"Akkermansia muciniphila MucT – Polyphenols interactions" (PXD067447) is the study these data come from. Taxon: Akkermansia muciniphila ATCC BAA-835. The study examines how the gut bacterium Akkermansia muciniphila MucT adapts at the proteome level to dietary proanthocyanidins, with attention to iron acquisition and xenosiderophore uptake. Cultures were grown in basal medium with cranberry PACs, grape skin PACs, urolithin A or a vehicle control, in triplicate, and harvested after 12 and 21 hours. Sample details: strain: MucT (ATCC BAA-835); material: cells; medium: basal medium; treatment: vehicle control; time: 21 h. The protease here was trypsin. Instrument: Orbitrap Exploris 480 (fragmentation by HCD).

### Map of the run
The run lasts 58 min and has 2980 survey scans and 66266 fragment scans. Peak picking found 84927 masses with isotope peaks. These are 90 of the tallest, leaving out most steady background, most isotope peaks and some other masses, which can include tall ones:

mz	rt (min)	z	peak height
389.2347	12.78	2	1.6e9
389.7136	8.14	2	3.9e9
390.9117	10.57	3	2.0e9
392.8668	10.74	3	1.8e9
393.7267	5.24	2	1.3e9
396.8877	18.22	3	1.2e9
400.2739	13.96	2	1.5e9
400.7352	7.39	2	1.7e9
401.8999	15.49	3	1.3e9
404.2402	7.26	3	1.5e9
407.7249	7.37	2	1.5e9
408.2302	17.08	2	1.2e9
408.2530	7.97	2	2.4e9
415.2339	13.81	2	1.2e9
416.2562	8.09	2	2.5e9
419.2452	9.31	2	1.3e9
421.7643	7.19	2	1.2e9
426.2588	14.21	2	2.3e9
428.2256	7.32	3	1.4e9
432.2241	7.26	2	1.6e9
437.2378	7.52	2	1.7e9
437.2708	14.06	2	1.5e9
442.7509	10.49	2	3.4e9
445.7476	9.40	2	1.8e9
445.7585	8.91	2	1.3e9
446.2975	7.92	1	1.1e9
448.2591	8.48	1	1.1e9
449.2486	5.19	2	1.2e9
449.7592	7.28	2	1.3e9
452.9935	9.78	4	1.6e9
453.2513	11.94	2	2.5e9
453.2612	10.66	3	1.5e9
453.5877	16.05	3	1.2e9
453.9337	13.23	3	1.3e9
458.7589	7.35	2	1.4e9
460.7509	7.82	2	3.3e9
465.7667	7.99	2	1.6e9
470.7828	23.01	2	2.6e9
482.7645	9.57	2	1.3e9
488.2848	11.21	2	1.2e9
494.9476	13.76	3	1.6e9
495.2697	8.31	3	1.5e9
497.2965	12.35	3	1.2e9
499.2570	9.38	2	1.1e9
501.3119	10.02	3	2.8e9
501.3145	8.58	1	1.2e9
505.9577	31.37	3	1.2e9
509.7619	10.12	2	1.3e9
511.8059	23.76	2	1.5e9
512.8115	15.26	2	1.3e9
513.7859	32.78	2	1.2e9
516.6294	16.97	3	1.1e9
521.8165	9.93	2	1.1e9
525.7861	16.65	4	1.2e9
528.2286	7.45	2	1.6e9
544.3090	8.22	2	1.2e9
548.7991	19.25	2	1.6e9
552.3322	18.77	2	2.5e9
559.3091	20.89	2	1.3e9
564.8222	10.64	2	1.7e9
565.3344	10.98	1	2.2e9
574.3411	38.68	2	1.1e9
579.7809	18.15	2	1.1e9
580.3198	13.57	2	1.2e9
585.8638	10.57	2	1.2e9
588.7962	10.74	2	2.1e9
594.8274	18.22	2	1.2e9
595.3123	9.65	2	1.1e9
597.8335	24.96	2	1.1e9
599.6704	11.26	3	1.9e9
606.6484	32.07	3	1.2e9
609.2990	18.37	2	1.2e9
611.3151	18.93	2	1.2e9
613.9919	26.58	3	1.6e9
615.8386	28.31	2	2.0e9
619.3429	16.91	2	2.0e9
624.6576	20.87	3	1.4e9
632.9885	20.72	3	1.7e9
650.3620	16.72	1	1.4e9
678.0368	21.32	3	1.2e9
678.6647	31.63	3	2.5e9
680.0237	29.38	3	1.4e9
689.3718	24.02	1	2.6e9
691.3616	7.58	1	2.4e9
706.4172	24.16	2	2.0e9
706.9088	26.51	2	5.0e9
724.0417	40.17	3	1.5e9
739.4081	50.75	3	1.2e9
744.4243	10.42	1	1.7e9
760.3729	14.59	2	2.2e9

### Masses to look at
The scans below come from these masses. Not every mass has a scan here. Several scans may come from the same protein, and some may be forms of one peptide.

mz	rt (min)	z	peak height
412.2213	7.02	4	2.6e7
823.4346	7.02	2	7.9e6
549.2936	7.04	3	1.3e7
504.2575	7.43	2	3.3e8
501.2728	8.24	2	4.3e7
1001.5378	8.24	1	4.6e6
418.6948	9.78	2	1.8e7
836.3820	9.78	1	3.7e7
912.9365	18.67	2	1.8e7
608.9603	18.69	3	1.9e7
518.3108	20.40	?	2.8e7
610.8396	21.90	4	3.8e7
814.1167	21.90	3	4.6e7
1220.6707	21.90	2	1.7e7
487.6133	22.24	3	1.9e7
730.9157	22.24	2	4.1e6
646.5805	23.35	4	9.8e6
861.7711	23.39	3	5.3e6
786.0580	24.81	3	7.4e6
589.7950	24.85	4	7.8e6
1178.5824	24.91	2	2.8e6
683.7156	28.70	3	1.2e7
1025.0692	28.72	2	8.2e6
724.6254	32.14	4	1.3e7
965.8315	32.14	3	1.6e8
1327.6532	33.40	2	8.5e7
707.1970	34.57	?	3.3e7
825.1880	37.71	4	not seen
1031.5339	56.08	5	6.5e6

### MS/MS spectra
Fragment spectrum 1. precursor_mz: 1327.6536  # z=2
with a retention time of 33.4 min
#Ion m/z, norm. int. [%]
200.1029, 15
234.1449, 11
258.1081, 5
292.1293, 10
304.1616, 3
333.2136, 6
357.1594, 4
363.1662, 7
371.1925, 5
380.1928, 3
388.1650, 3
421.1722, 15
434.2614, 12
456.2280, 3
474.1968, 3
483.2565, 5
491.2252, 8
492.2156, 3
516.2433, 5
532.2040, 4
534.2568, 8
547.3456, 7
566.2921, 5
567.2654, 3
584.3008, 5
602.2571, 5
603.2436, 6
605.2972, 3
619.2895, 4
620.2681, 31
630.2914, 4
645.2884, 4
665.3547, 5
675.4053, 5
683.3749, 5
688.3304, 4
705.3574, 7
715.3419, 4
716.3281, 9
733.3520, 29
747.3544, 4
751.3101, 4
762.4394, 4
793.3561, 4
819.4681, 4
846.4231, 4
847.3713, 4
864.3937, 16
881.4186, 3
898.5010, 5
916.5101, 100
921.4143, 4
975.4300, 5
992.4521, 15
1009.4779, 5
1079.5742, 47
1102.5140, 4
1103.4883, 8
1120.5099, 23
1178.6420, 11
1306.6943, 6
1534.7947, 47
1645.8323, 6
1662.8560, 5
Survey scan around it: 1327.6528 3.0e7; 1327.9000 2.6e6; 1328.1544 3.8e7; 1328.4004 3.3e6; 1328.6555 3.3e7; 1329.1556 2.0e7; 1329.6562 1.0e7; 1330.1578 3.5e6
Fragment matches: 234.1449: y2, 333.2136: y3, 434.2614: y4, 547.3456: y5, 675.4053: y6, 762.4394: y7, 916.5101: y9, 1079.5742: y10, 1178.6420: y11, 1306.6943: y12, 1534.7947: y14, 1662.8560: y15, 200.1029: b2, 363.1662: b3, 491.2252: b4, 620.2681: b5, 733.3520: b6, 864.3937: b7, 992.4521: b8, 1120.5099: b9, 898.5010: y9-H2O, 1645.8323: y15-NH3, 474.1968: b4-NH3, 602.2571: b5-H2O, 603.2436: b5-NH3, 715.3419: b6-H2O, 716.3281: b6-NH3, 847.3713: b7-NH3, 975.4300: b8-NH3, 1103.4883: b9-NH3, 705.3574: a6, 258.1081: int(QE), 292.1293: int(QY), 357.1594: int(QPM), 371.1925: int(QEI), 388.1650: int(MQQ), 421.1722: int(YQE), 456.2280: int(PMQV), 483.2565: int(PGSQL), 534.2568: int(YQEI), 584.3008: int(PGSQLT), 619.2895: int(PMQVY)
Peptide matches:
1. AQYQEIMQQPMQVYPGSQLTVSK	confident, 99%

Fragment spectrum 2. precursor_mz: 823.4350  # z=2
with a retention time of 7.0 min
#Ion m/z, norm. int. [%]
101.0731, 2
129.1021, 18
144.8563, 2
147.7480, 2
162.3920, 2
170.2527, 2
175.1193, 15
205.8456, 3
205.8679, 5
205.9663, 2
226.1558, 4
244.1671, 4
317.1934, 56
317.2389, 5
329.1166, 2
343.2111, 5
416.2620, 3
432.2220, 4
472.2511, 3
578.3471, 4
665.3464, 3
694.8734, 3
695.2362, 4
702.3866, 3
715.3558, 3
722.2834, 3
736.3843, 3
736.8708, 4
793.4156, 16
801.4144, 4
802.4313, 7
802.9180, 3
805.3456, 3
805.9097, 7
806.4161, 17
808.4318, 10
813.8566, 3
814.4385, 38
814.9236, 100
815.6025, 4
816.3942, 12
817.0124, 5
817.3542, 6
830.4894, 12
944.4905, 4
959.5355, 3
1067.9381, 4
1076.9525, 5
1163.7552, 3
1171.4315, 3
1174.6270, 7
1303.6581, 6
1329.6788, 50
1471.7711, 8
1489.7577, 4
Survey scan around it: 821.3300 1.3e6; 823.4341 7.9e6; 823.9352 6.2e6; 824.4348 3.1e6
Fragment matches: 175.1193: y1, 317.1934: y3, 432.2220: y4, 702.3866: y7, 830.4894: y8, 959.5355: y9, 1174.6270: y11, 1303.6581: y12, 343.2111: b3, 472.2511: b4, 816.3942: b7, 944.4905: b8, 1329.6788: b12, 665.3464: b12²⁺, 1471.7711: b14, 736.3843: b14²⁺, 814.4385: prec-H2O²⁺, 814.9236: prec-NH3²⁺, 101.0731: Imm-Q
Peptide matches:
1. SVRESQEKAKADAAR	confident, 99%

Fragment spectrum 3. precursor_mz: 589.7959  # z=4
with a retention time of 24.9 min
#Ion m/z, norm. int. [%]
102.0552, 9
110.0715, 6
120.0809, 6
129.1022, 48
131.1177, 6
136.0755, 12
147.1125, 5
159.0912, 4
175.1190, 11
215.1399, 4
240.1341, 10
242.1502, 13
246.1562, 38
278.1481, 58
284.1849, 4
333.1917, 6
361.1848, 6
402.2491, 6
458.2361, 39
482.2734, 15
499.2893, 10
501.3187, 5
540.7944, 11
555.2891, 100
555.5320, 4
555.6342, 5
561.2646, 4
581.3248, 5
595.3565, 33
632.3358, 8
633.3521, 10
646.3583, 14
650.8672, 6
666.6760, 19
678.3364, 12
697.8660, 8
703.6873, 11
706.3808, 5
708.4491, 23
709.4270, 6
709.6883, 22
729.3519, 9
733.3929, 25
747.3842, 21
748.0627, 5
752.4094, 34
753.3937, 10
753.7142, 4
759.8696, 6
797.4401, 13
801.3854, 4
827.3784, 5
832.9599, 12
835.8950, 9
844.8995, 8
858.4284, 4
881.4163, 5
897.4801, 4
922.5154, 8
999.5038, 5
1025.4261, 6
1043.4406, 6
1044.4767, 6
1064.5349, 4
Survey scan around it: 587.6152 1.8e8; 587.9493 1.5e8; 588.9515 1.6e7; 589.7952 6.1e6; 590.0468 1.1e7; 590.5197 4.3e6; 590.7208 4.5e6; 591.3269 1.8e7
Fragment matches: 175.1190: y1, 246.1562: y2, 361.1848: y3, 458.2361: y4, 555.2891: y5, 278.1481: y5²⁺, 242.1502: b2, 499.2893: b4, 646.3583: b5, 858.4284: b7, 801.3854: b13²⁺, 844.8995: b14²⁺, 835.8950: b14-H2O²⁺, 102.0552: Imm-E, 120.0809: Imm-F, 159.0912: Imm-W
Peptide matches:
1. LQKEFPDWKQDGESLPPDAR	confident, 99%

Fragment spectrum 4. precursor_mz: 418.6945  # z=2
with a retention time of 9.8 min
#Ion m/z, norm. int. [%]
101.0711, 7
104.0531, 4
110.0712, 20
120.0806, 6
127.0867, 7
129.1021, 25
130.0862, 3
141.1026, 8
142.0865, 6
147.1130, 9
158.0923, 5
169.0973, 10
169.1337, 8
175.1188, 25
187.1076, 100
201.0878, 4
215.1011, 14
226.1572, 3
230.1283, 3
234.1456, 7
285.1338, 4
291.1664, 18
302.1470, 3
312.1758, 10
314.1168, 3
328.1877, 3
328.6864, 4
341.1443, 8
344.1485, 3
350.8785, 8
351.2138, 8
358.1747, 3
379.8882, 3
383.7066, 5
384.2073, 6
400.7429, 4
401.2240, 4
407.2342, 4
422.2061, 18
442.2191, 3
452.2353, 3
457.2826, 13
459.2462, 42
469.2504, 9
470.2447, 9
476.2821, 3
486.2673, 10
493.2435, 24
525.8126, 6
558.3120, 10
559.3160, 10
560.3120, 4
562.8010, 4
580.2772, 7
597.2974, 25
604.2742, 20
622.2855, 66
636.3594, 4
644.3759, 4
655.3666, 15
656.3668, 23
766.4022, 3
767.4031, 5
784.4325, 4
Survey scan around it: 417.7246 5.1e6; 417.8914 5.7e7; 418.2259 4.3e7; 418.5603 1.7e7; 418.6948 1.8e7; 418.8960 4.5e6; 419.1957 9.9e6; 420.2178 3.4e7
Fragment matches: 147.1130: y1, 234.1456: y2, 291.1664: y3, 422.2061: y4, 493.2435: y5, 622.2855: y6, 215.1011: b2, 344.1485: b3, 129.1021: y1-H2O, 130.0862: y1-NH3, 604.2742: y6-H2O, 187.1076: a2, 104.0531: Imm-M
Peptide matches:
1. DVEAMGSK	confident, 99%
Apparently also in the isolation window: KPAGDQPVFHR/3 at m/z 417.89, with 175.1188: y1, 226.1572: b2, 312.1758: y2, 459.2462: y3, 558.3120: y4, 597.2974: b6, 655.3666: y5

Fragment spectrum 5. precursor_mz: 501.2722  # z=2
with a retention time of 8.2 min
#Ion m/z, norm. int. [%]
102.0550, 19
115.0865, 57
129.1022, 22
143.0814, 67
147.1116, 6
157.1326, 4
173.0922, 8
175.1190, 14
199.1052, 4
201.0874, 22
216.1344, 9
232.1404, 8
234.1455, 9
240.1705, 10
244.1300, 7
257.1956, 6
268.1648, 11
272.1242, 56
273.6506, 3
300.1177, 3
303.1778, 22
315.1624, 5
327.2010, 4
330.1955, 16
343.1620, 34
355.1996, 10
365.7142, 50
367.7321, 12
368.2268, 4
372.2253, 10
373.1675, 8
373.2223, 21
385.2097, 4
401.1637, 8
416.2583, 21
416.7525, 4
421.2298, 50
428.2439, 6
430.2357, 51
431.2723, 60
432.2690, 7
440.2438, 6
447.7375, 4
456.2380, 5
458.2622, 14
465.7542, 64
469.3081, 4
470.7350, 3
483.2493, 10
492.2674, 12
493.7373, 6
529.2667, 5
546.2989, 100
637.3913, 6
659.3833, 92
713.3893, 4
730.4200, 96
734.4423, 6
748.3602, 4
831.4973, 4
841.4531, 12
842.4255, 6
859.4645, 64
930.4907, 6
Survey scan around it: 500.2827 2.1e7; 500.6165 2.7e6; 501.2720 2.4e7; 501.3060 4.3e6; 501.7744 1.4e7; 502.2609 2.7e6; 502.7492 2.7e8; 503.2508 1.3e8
Fragment matches: 175.1190: y1, 232.1404: y2, 303.1778: y3, 431.2723: y4, 546.2989: y5, 273.6506: y5²⁺, 659.3833: y6, 330.1955: y6²⁺, 730.4200: y7, 365.7142: y7²⁺, 859.4645: y8, 430.2357: y8²⁺, 465.7542: y9²⁺, 143.0814: b2, 272.1242: b3, 343.1620: b4, 713.3893: y7-NH3, 841.4531: y8-H2O, 421.2298: y8-H2O²⁺, 115.0865: a2, 244.1300: a3, 492.2674: prec-H2O²⁺, 173.0922: int(AE-CO), 201.0874: int(AE), 385.2097: int(AEAL), 102.0550: Imm-E
Peptide matches:
1. AAEALDKAGR	confident, 99%

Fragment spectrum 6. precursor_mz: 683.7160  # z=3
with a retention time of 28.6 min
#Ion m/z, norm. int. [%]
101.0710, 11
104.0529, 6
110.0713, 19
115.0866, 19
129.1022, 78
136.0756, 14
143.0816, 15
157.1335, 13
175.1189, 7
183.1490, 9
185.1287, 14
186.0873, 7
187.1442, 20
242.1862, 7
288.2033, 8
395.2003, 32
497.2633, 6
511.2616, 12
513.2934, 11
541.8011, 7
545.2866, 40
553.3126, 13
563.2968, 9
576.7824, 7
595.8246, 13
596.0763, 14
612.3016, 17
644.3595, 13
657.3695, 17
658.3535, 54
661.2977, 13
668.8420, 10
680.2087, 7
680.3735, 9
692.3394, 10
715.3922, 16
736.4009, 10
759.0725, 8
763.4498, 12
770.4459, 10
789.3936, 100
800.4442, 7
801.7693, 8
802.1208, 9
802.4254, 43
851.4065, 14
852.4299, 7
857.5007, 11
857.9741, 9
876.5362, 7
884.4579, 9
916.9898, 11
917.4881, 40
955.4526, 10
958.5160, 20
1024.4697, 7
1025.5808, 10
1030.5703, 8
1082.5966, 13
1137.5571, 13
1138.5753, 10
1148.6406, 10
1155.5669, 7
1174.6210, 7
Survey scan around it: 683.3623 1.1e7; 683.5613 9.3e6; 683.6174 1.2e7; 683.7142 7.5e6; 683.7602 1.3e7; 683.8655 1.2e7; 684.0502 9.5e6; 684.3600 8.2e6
Fragment matches: 175.1189: y1, 545.2866: y5, 644.3595: y6, 715.3922: y7, 802.4254: y8, 958.5160: y10, 553.3126: b5, 763.4498: b7, 876.5362: b8, 1148.6406: b12, 884.4579: y9-NH3, 857.9741: b18-H2O²⁺, 104.0529: Imm-M
Peptide matches:
1. KNPVNPLIGSAGVSAVPMAAR	confident, 99%
Apparently also in the isolation window: AAGQQAIVSNREAGYALIKMPSGEIR/4 at m/z 683.37, with 143.0816: b2, 288.2033: y2, 658.3535: y6, 789.3936: y7, 917.4881: y8, 1030.5703: y9

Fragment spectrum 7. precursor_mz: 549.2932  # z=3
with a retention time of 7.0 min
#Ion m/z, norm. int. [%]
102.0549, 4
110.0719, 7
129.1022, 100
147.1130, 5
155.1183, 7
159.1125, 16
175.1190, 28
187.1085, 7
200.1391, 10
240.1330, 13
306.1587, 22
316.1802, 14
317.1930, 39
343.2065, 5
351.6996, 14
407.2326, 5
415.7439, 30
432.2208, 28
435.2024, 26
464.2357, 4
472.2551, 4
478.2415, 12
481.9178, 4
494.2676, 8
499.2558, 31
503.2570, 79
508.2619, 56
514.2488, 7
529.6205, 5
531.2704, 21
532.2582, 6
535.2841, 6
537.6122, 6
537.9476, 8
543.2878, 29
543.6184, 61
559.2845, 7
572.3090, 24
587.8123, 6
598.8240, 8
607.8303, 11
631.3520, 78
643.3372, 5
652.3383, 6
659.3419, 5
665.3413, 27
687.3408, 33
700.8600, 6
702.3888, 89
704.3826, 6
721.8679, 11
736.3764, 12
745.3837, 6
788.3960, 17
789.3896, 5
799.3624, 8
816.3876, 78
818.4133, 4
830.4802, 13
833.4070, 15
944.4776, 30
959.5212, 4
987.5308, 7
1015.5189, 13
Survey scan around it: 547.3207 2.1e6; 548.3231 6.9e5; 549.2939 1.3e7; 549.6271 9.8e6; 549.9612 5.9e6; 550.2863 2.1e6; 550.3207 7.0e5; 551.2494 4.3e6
The same neutral mass as scan 2, in a different charge state and at about the same time. The peaks in common include scan 2's b12²⁺, b14²⁺, y1, y3, y4, y7, y8 and y9.
Fragment matches: 175.1190: y1, 317.1930: y3, 432.2208: y4, 503.2570: y5, 631.3520: y6, 316.1802: y6²⁺, 702.3888: y7, 351.6996: y7²⁺, 830.4802: y8, 415.7439: y8²⁺, 959.5212: y9, 587.8123: y11²⁺, 652.3383: y12²⁺, 187.1085: b2, 343.2065: b3, 472.2551: b4, 559.2845: b5, 687.3408: b6, 816.3876: b7, 944.4776: b8, 1015.5189: b9, 508.2619: b9²⁺, 572.3090: b10²⁺, 607.8303: b11²⁺, 665.3413: b12²⁺, 700.8600: b13²⁺, 736.3764: b14²⁺, 407.2326: y8-NH3²⁺, 535.2841: y10-H2O²⁺, 721.8679: y13-NH3²⁺, 799.3624: b7-NH3, 464.2357: b8-NH3²⁺, 499.2558: b9-H2O²⁺, 598.8240: b11-H2O²⁺, 159.1125: a2, 543.2878: prec-H2O³⁺, 543.6184: prec-NH3³⁺, 200.1391: int(KA), 102.0549: Imm-E
Peptide matches:
1. SVRESQEKAKADAAR	confident, 99%

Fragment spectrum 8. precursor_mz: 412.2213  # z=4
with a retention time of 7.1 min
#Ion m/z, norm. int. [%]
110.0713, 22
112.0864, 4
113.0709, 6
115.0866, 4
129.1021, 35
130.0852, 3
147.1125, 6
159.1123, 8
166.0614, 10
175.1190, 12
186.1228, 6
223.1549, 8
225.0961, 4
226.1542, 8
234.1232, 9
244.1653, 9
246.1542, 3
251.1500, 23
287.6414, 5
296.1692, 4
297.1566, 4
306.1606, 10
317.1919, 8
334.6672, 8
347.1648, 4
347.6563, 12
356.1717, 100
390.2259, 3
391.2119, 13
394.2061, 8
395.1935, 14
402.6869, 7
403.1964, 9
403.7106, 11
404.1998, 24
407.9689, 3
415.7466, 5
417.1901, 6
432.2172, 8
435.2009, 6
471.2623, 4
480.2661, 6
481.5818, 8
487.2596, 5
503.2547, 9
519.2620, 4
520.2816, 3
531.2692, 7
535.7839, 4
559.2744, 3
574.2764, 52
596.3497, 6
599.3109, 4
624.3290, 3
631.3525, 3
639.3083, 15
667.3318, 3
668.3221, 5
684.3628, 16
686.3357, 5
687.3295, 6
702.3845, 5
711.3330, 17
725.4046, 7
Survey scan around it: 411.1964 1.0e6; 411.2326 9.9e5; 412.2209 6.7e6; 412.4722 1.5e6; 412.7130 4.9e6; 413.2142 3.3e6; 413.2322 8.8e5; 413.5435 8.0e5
The same neutral mass as scan 2, in a different charge state and at about the same time. Recurring here: scan 2's y1, y3, y4 and y7.
Fragment matches: 175.1190: y1, 246.1542: y2, 317.1919: y3, 432.2172: y4, 503.2547: y5, 631.3525: y6, 702.3845: y7, 415.7466: y8²⁺, 480.2661: y9²⁺, 487.2596: y13³⁺, 520.2816: y14³⁺, 559.2744: b5, 687.3295: b6, 471.2623: y9-H2O²⁺, 535.7839: y10-NH3²⁺, 599.3109: b11-NH3²⁺, 159.1123: a2, 407.9689: prec-NH3⁴⁺, 112.0864: Imm-R-NH3
Peptide matches:
1. SVRESQEKAKADAAR	confident, 99%

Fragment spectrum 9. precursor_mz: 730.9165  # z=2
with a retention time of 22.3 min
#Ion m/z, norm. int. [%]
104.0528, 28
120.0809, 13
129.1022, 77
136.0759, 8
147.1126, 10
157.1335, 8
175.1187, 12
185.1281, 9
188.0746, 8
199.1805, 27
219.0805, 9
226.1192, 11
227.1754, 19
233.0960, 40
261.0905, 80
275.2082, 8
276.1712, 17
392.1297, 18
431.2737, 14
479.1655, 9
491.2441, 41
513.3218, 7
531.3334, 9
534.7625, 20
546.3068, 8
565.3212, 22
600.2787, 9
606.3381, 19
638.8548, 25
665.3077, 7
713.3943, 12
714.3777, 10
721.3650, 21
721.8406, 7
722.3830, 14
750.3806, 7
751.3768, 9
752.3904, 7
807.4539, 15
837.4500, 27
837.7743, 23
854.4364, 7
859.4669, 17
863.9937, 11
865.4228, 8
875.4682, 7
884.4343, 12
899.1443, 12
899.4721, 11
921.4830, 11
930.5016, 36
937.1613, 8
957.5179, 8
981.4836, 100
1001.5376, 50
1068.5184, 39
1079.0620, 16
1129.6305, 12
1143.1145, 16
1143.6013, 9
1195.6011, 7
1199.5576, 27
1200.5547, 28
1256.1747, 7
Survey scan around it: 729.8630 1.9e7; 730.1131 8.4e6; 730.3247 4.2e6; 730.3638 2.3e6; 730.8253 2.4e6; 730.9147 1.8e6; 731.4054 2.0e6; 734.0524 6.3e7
Against scan 5, this peptide measures about 459.29 Da heavier. Recurring here: scan 5's y1, y4, y5 and y8.
Fragment matches: 175.1187: y1, 431.2737: y4, 546.3068: y5, 859.4669: y8, 930.5016: y9, 1001.5376: y10, 1129.6305: y11, 565.3212: y11²⁺, 638.8548: y12²⁺, 185.1281: b2, 531.3334: b5, 513.3218: b5-H2O, 713.3943: b7-H2O, 714.3777: b7-NH3, 606.3381: b12-H2O²⁺, 157.1335: a2, 120.0809: Imm-F
Peptide matches:
1. ALFKAAEALDKAGR	confident, 99%

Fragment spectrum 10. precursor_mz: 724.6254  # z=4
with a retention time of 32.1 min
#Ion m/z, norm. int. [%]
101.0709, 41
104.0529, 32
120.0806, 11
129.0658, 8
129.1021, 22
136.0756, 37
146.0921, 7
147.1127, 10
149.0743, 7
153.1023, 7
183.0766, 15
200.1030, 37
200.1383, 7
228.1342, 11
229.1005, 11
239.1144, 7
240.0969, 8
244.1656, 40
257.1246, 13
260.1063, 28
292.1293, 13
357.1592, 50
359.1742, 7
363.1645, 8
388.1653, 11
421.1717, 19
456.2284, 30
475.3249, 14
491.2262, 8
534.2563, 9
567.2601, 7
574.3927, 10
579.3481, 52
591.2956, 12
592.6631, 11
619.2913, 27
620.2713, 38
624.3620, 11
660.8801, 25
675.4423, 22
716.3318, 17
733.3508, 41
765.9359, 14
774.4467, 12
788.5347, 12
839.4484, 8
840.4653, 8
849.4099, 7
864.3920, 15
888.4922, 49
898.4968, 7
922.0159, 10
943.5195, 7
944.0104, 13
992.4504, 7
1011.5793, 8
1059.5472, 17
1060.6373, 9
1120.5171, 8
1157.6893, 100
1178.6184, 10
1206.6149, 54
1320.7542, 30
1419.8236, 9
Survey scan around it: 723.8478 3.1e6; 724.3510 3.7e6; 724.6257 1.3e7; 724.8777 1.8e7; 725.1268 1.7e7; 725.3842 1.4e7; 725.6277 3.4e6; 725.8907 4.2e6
Against scan 1, the neutral mass is about 241.18 Da heavier. The peaks in common include scan 1's b2, b3, b4, b5, b6, b7, b8 and b9. Moved by the same mass: that scan's y2 to 475.3249 (y4 here), y3 to 574.3927 (y5 here), y4 to 675.4423 (y6 here), y9 to 1157.6893 (y11 here), y10 to 1320.7542 (y12 here).
Fragment matches: 147.1127: y1, 475.3249: y4, 574.3927: y5, 675.4423: y6, 1060.6373: y10, 1157.6893: y11, 579.3481: y11²⁺, 1320.7542: y12, 660.8801: y12²⁺, 1419.8236: y13, 774.4467: y14²⁺, 888.4922: y16²⁺, 592.6631: y16³⁺, 200.1030: b2, 363.1645: b3, 491.2262: b4, 620.2713: b5, 733.3508: b6, 864.3920: b7, 992.4504: b8, 1120.5171: b9, 129.1021: y1-H2O, 765.9359: y14-NH3²⁺, 943.5195: y17-H2O²⁺, 944.0104: y17-NH3²⁺, 183.0766: b2-NH3, 716.3318: b6-NH3, 200.1383: int(QV-CO), 228.1342: int(QV), 229.1005: int(PM), 257.1246: int(QQ), 260.1063: int(MQ), 292.1293: int(QY), 357.1592: int(QPM), 359.1742: int(MQV), 388.1653: int(MQQ), 421.1717: int(YQE), 456.2284: int(PMQV), 534.2563: int(YQEI), 619.2913: int(PMQVY), 101.0709: Imm-Q, 104.0529: Imm-M, 136.0756: Imm-Y
Peptide matches:
1. AQYQEIMQQPMQVYPGSQLTVSKIK	confident, 99%

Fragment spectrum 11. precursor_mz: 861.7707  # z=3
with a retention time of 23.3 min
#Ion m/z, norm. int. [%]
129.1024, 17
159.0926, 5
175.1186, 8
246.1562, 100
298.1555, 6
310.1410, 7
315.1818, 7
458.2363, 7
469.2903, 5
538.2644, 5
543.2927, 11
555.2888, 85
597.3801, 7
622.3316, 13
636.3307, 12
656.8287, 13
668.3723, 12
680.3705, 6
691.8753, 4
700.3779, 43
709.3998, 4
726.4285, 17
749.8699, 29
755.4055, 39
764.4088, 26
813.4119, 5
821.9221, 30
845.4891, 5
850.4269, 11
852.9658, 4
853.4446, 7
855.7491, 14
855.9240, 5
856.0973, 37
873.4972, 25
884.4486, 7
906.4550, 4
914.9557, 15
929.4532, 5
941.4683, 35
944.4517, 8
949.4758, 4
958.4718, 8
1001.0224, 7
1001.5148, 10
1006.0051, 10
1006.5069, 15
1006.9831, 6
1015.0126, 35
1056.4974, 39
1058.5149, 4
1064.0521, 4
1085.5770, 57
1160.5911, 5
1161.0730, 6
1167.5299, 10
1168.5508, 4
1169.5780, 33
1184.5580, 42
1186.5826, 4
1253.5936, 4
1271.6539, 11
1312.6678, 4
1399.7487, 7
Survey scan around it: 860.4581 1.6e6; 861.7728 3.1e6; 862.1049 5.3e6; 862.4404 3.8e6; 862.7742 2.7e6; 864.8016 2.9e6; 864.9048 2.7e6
Compared with scan 3, this peptide measures about 227.14 Da heavier. Recurring here: that scan's y1, y2, y4 and y5. Moved by the same mass, divided by the ion's charge: that scan's b2 to 469.2903 (b4 here), b4 to 726.4285 (b6 here), b5 to 873.4972 (b7 here), b7 to 1085.5770 (b9 here), b13²⁺ to 914.9557 (b15²⁺ here).
Fragment matches: 175.1186: y1, 246.1562: y2, 458.2363: y4, 555.2888: y5, 668.3723: y6, 755.4055: y7, 884.4486: y8, 941.4683: y9, 1056.4974: y10, 1184.5580: y11, 656.8287: y12²⁺, 749.8699: y13²⁺, 469.2903: b4, 597.3801: b5, 726.4285: b6, 873.4972: b7, 1085.5770: b9, 543.2927: b9²⁺, 1271.6539: b10, 636.3307: b10²⁺, 1399.7487: b11, 700.3779: b11²⁺, 764.4088: b12²⁺, 821.9221: b13²⁺, 850.4269: b14²⁺, 914.9557: b15²⁺, 958.4718: b16²⁺, 1015.0126: b17²⁺, 1169.5780: b20²⁺, 538.2644: y5-NH3, 1167.5299: y11-NH3, 709.3998: b6-NH3, 813.4119: b13-NH3²⁺, 1006.0051: b17-H2O²⁺, 1006.5069: b17-NH3²⁺, 1161.0730: b20-NH3²⁺, 856.0973: prec-NH3³⁺, 310.1410: int(PPD), 315.1818: int(WK), 159.0926: Imm-W
Peptide matches:
1. ARLQKEFPDWKQDGESLPPDAR	confident, 99%

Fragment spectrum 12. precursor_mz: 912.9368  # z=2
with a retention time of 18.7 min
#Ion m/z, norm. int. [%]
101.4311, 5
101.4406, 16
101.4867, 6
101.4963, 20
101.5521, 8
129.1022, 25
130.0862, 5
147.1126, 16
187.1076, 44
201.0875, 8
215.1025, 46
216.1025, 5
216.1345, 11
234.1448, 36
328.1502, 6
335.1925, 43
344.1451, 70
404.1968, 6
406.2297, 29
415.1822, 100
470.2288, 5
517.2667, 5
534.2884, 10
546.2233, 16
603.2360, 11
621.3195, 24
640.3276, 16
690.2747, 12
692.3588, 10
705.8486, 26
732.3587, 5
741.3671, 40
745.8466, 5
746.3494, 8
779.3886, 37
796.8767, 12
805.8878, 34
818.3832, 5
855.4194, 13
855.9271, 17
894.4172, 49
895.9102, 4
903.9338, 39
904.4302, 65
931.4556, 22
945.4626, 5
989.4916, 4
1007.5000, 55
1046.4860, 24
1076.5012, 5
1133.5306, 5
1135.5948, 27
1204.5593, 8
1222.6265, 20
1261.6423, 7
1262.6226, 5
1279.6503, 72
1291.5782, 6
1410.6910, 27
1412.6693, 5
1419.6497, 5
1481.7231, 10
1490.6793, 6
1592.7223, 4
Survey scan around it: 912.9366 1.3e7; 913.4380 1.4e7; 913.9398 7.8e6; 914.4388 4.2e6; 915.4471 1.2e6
Relative to scan 4, the neutral mass is about 988.48 Da heavier. Recurring here: scan 4's b2, b3, y1 and y2. Moved by the same mass: scan 4's y3 to 1279.6503 (y13 here), y4 to 1410.6910 (y14 here), y5 to 1481.7231 (y15 here).
Fragment matches: 147.1126: y1, 234.1448: y2, 335.1925: y3, 406.2297: y4, 534.2884: y5, 621.3195: y6, 692.3588: y7, 779.3886: y8, 894.4172: y9, 1007.5000: y10, 1135.5948: y11, 1222.6265: y12, 1279.6503: y13, 640.3276: y13²⁺, 1410.6910: y14, 705.8486: y14²⁺, 1481.7231: y15, 741.3671: y15²⁺, 805.8878: y16²⁺, 855.4194: y17²⁺, 215.1025: b2, 344.1451: b3, 415.1822: b4, 546.2233: b5, 690.2747: b7, 931.4556: b9, 1046.4860: b10, 1204.5593: b12, 1291.5782: b13, 1419.6497: b14, 1490.6793: b15, 745.8466: b15²⁺, 129.1022: y1-H2O, 130.0862: y1-NH3, 216.1345: y2-H2O, 517.2667: y5-NH3, 989.4916: y10-H2O, 1261.6423: y13-H2O, 1262.6226: y13-NH3, 732.3587: y15-H2O²⁺, 796.8767: y16-H2O²⁺, 187.1076: a2, 903.9338: prec-H2O²⁺, 904.4302: prec-NH3²⁺, 201.0875: int(EA), 404.1968: int(MGSK), 746.3494: b15²⁺+i, 855.9271: y17²⁺+i
Peptide matches:
1. DVEAMGSKIDSASQATSK	confident, 99%

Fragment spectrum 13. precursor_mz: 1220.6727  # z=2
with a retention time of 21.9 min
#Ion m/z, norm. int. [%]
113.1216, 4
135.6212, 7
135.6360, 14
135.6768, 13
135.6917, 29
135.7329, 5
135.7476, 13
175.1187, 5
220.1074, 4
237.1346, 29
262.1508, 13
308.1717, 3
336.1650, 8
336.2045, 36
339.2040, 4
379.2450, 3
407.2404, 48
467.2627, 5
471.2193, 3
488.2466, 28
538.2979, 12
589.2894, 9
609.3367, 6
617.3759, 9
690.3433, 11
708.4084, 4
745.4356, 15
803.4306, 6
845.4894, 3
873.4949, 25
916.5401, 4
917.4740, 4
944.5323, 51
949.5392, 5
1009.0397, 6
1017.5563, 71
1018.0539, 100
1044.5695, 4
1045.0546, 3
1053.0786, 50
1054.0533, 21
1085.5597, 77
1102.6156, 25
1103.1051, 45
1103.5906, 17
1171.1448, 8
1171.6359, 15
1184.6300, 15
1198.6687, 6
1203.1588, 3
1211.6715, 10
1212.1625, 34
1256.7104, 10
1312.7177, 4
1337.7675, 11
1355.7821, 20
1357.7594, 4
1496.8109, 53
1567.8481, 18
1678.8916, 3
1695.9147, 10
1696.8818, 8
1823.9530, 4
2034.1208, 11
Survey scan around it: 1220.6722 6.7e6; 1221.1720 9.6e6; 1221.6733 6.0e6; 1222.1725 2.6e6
Fragment matches: 175.1187: y1, 262.1508: y2, 488.2466: y4, 589.2894: y5, 690.3433: y6, 803.4306: y7, 917.4740: y8, 1085.5597: y10, 1184.6300: y11, 1312.7177: y12, 1496.8109: y14, 1567.8481: y15, 1695.9147: y16, 1823.9530: y17, 2034.1208: y19, 1017.5563: y19²⁺, 1053.0786: y20²⁺, 1102.6156: y21²⁺, 1171.1448: y22²⁺, 237.1346: b2, 336.2045: b3, 407.2404: b4, 617.3759: b6, 745.4356: b7, 873.4949: b8, 944.5323: b9, 1256.7104: b12, 1355.7821: b13, 471.2193: y4-NH3, 1678.8916: y16-NH3, 1009.0397: y19-NH3²⁺, 1044.5695: y20-NH3²⁺, 1337.7675: b13-H2O, 379.2450: a4, 916.5401: a9, 1211.6715: prec-H2O²⁺, 1212.1625: prec-NH3²⁺, 308.1717: int(HVA), 339.2040: int(PLQ), 467.2627: int(PLQQ), 538.2979: int(PLQQA), 1018.0539: y19²⁺+i
Peptide matches:
1. VHVAPLQQAPSKVPANLTTPESR	confident, 99%

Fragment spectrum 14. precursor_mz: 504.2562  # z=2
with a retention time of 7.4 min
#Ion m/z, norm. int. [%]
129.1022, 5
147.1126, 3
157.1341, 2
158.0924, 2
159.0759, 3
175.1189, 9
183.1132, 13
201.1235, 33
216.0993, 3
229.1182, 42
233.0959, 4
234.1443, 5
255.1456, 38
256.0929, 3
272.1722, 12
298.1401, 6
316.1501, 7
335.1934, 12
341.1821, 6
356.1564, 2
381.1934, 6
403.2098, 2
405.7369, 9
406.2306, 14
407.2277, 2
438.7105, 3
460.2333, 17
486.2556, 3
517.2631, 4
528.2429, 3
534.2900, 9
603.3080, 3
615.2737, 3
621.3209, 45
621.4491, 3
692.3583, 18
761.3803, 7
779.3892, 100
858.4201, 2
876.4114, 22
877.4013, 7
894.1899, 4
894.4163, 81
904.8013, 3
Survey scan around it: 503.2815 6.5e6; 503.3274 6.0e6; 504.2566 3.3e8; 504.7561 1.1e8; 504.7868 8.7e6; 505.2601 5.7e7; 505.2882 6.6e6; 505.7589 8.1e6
Compared with scan 12, the neutral mass is about 817.36 Da lighter. The peaks in common include that scan's y2, y3, y4, y5, y6, y7, y8 and y9. Moved by the same mass: that scan's b10 to 229.1182 (b2 here).
Fragment matches: 147.1126: y1, 234.1443: y2, 335.1934: y3, 406.2306: y4, 534.2900: y5, 621.3209: y6, 692.3583: y7, 779.3892: y8, 894.4163: y9, 229.1182: b2, 316.1501: b3, 129.1022: y1-H2O, 517.2631: y5-NH3, 603.3080: y6-H2O, 761.3803: y8-H2O, 381.1934: y8-H2O²⁺, 876.4114: y9-H2O, 438.7105: y9-H2O²⁺, 298.1401: b3-H2O, 201.1235: a2, 159.0759: int(SA), 216.0993: int(SQ)
Peptide matches:
1. IDSASQATSK	confident, 99%

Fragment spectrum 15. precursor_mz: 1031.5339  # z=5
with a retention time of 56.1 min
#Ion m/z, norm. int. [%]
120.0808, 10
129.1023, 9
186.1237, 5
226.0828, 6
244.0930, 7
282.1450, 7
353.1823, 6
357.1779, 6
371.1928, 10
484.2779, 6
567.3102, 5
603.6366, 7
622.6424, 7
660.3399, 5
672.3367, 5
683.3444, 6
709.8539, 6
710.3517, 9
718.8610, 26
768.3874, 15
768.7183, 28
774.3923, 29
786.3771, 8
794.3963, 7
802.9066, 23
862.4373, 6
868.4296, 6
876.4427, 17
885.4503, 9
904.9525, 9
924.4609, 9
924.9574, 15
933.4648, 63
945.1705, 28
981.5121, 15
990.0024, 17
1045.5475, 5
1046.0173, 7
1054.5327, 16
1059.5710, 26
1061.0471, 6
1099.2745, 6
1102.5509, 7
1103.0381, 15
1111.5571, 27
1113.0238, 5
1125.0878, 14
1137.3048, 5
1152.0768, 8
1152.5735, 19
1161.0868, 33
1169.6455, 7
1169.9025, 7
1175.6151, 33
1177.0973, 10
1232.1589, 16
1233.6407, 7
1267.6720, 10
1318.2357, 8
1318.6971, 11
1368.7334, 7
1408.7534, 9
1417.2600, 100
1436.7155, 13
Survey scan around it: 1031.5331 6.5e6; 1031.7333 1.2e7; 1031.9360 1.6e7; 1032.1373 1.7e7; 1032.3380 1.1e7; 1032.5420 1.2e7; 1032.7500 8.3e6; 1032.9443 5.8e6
Fragment matches: none
Peptide matches: unknown

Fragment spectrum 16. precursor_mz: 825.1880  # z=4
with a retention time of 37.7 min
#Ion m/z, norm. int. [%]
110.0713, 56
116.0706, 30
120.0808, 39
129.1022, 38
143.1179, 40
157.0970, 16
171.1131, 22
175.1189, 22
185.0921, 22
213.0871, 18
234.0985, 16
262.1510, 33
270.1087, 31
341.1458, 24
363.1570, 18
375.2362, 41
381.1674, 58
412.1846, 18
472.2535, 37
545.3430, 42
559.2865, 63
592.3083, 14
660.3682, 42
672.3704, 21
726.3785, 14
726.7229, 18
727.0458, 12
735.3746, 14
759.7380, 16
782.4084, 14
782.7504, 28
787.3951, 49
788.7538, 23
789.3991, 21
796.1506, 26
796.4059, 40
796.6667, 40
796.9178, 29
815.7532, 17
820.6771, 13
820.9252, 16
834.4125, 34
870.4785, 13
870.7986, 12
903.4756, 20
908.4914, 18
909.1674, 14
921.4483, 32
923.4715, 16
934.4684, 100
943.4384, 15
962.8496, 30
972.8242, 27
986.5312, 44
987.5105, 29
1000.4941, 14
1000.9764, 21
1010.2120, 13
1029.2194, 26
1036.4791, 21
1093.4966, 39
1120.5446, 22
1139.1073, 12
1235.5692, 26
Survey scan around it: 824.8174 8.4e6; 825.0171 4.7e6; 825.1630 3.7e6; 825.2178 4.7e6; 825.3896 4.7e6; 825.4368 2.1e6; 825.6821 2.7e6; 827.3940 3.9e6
Fragment matches: none
Peptide matches: unknown
Several fragments fit a peptide of similar m/z: GVAGEDWFDISPEAR/2 at m/z 824.89, with 157.0970: b2, 175.1189: y1, 472.2535: y4, 559.2865: y5, 672.3704: y6, 787.3951: y7, 934.4684: y8, 1120.5446: y9, 1235.5692: y10

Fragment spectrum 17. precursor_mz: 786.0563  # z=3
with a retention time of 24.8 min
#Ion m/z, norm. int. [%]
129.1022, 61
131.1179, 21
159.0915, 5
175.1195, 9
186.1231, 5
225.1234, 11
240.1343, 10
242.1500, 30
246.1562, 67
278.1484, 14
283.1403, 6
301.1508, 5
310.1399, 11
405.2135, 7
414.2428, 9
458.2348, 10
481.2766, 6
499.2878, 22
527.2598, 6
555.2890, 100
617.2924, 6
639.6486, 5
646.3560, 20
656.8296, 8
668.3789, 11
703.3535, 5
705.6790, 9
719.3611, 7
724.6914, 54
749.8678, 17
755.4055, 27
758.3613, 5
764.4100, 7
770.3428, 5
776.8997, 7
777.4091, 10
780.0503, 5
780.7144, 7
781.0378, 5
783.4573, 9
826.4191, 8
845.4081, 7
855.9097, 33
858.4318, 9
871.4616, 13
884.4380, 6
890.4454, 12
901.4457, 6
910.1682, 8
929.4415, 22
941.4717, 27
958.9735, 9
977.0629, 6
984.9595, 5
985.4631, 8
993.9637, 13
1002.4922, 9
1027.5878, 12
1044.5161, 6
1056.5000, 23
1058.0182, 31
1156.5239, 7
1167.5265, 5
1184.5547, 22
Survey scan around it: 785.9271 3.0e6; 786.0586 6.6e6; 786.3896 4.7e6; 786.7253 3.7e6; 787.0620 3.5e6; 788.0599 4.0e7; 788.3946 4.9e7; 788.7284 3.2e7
The same neutral mass as scan 3, in a different charge state and at about the same time. The peaks in common include scan 3's b4, b5, b7, y1, y2, y4, y5 and y5²⁺.
Fragment matches: 175.1195: y1, 246.1562: y2, 458.2348: y4, 555.2890: y5, 278.1484: y5²⁺, 668.3789: y6, 755.4055: y7, 941.4717: y9, 1056.5000: y10, 1184.5547: y11, 656.8296: y12²⁺, 749.8678: y13²⁺, 855.9097: y15²⁺, 929.4415: y16²⁺, 993.9637: y17²⁺, 1058.0182: y18²⁺, 705.6790: y18³⁺, 242.1500: b2, 499.2878: b4, 646.3560: b5, 858.4318: b7, 1044.5161: b8, 901.4457: b15²⁺, 1167.5265: y11-NH3, 984.9595: y17-H2O²⁺, 225.1234: b2-NH3, 481.2766: b4-H2O, 780.0503: prec-H2O³⁺, 310.1399: int(PPD), 405.2135: int(KEF), 527.2598: int(PDWK), 770.3428: int(PDWKQD), 159.0915: Imm-W, 985.4631: y17-H2O²⁺+i
Peptide matches:
1. LQKEFPDWKQDGESLPPDAR	confident, 99%

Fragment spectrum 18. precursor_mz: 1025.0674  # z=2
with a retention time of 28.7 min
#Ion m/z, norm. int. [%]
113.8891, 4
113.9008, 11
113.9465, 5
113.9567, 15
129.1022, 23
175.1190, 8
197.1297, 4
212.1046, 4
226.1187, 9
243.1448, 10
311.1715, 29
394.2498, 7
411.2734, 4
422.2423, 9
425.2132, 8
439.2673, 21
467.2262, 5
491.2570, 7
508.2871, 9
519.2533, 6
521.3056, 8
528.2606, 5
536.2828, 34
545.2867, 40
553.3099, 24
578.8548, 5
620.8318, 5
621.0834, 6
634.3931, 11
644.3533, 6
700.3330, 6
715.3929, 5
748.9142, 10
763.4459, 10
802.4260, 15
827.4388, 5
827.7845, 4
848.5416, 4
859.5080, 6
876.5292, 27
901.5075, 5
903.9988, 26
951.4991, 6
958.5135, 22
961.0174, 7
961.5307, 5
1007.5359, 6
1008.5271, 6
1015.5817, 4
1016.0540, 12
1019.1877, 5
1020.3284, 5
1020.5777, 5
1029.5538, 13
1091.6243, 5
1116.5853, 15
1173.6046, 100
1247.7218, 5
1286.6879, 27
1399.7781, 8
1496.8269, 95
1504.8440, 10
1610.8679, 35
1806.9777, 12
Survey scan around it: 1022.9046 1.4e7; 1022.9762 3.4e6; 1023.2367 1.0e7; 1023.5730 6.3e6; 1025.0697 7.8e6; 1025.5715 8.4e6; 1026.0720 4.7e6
The same neutral mass as scan 6, at another charge and at about the same time. Shared peaks include that scan's b7, b8, y1, y5, y6, y7, y8 and y10.
Fragment matches: 175.1190: y1, 545.2867: y5, 644.3533: y6, 715.3929: y7, 802.4260: y8, 958.5135: y10, 1029.5538: y11, 1116.5853: y12, 1173.6046: y13, 1286.6879: y14, 1399.7781: y15, 1496.8269: y16, 748.9142: y16²⁺, 1610.8679: y17, 1806.9777: y19, 903.9988: y19²⁺, 961.0174: y20²⁺, 243.1448: b2, 439.2673: b4, 553.3099: b5, 763.4459: b7, 876.5292: b8, 1020.5777: b10, 1091.6243: b11, 1247.7218: b13, 1504.8440: b16, 528.2606: y5-NH3, 226.1187: b2-NH3, 422.2423: b4-NH3, 536.2828: b5-NH3, 859.5080: b8-NH3, 411.2734: a4, 848.5416: a8, 1016.0540: prec-H2O²⁺, 197.1297: int(PV), 212.1046: int(NP), 311.1715: int(NPV), 425.2132: int(NPVN), 521.3056: int(PVNPL), 634.3931: int(PVNPLI)
Peptide matches:
1. KNPVNPLIGSAGVSAVPMAAR	confident, 99%

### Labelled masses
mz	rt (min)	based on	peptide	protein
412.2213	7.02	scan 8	SVRESQEKAKADAAR	Sodium ion-translocating decarboxylase, beta subunit (B2UM99)
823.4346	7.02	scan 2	SVRESQEKAKADAAR	Sodium ion-translocating decarboxylase, beta subunit (B2UM99)
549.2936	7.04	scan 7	SVRESQEKAKADAAR	Sodium ion-translocating decarboxylase, beta subunit (B2UM99)
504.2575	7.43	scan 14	IDSASQATSK	Entericidin EcnAB (B2UPD9)
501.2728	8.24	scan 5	AAEALDKAGR	Tetratricopeptide TPR_2 repeat protein (B2URI0)
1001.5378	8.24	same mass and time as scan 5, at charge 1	AAEALDKAGR	Tetratricopeptide TPR_2 repeat protein (B2URI0)
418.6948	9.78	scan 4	DVEAMGSK	Entericidin EcnAB (B2UPD9)
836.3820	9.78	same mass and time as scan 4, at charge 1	DVEAMGSK	Entericidin EcnAB (B2UPD9)
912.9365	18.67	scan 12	DVEAMGSKIDSASQATSK	Entericidin EcnAB (B2UPD9)
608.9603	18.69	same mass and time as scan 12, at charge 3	DVEAMGSKIDSASQATSK	Entericidin EcnAB (B2UPD9)
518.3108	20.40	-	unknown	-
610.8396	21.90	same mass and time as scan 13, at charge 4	VHVAPLQQAPSKVPANLTTPESR	Sodium ion-translocating decarboxylase, beta subunit (B2UM99)
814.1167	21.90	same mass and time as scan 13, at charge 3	VHVAPLQQAPSKVPANLTTPESR	Sodium ion-translocating decarboxylase, beta subunit (B2UM99)
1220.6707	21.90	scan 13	VHVAPLQQAPSKVPANLTTPESR	Sodium ion-translocating decarboxylase, beta subunit (B2UM99)
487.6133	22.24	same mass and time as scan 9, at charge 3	ALFKAAEALDKAGR	Tetratricopeptide TPR_2 repeat protein (B2URI0)
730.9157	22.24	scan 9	ALFKAAEALDKAGR	Tetratricopeptide TPR_2 repeat protein (B2URI0)
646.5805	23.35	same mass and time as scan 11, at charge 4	ARLQKEFPDWKQDGESLPPDAR	Tetratricopeptide TPR_2 repeat protein (B2URI0)
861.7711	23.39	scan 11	ARLQKEFPDWKQDGESLPPDAR	Tetratricopeptide TPR_2 repeat protein (B2URI0)
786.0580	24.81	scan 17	LQKEFPDWKQDGESLPPDAR	Tetratricopeptide TPR_2 repeat protein (B2URI0)
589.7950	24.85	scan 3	LQKEFPDWKQDGESLPPDAR	Tetratricopeptide TPR_2 repeat protein (B2URI0)
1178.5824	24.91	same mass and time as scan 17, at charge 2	LQKEFPDWKQDGESLPPDAR	Tetratricopeptide TPR_2 repeat protein (B2URI0)
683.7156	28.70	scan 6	KNPVNPLIGSAGVSAVPMAAR	Sodium ion-translocating decarboxylase, beta subunit (B2UM99)
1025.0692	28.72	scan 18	KNPVNPLIGSAGVSAVPMAAR	Sodium ion-translocating decarboxylase, beta subunit (B2UM99)
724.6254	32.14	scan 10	AQYQEIMQQPMQVYPGSQLTVSKIK	Sodium ion-translocating decarboxylase, beta subunit (B2UM99)
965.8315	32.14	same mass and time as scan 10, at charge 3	AQYQEIMQQPMQVYPGSQLTVSKIK	Sodium ion-translocating decarboxylase, beta subunit (B2UM99)
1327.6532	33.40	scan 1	AQYQEIMQQPMQVYPGSQLTVSK	Sodium ion-translocating decarboxylase, beta subunit (B2UM99)
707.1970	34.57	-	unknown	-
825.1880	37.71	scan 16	unknown	-
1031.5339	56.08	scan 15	unknown	-

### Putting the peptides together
- Scans 1, 2, 6, 7, 8, 10, 13 and 18: 5 peptides of Sodium ion-translocating decarboxylase, beta subunit (Amuc_0204, B2UM99). These scans cover residues 95-157 and 491-511 of its 554 residues.
- Scans 3, 5, 9, 11 and 17: 4 peptides of Tetratricopeptide TPR_2 repeat protein (Amuc_1240, B2URI0). These scans cover residues 752-765 and 774-795 of its 795 residues.
- Scans 4, 12 and 14: 3 peptides of Entericidin EcnAB (Amuc_0579, B2UPD9). These scans cover residues 28-45 of its 48 residues.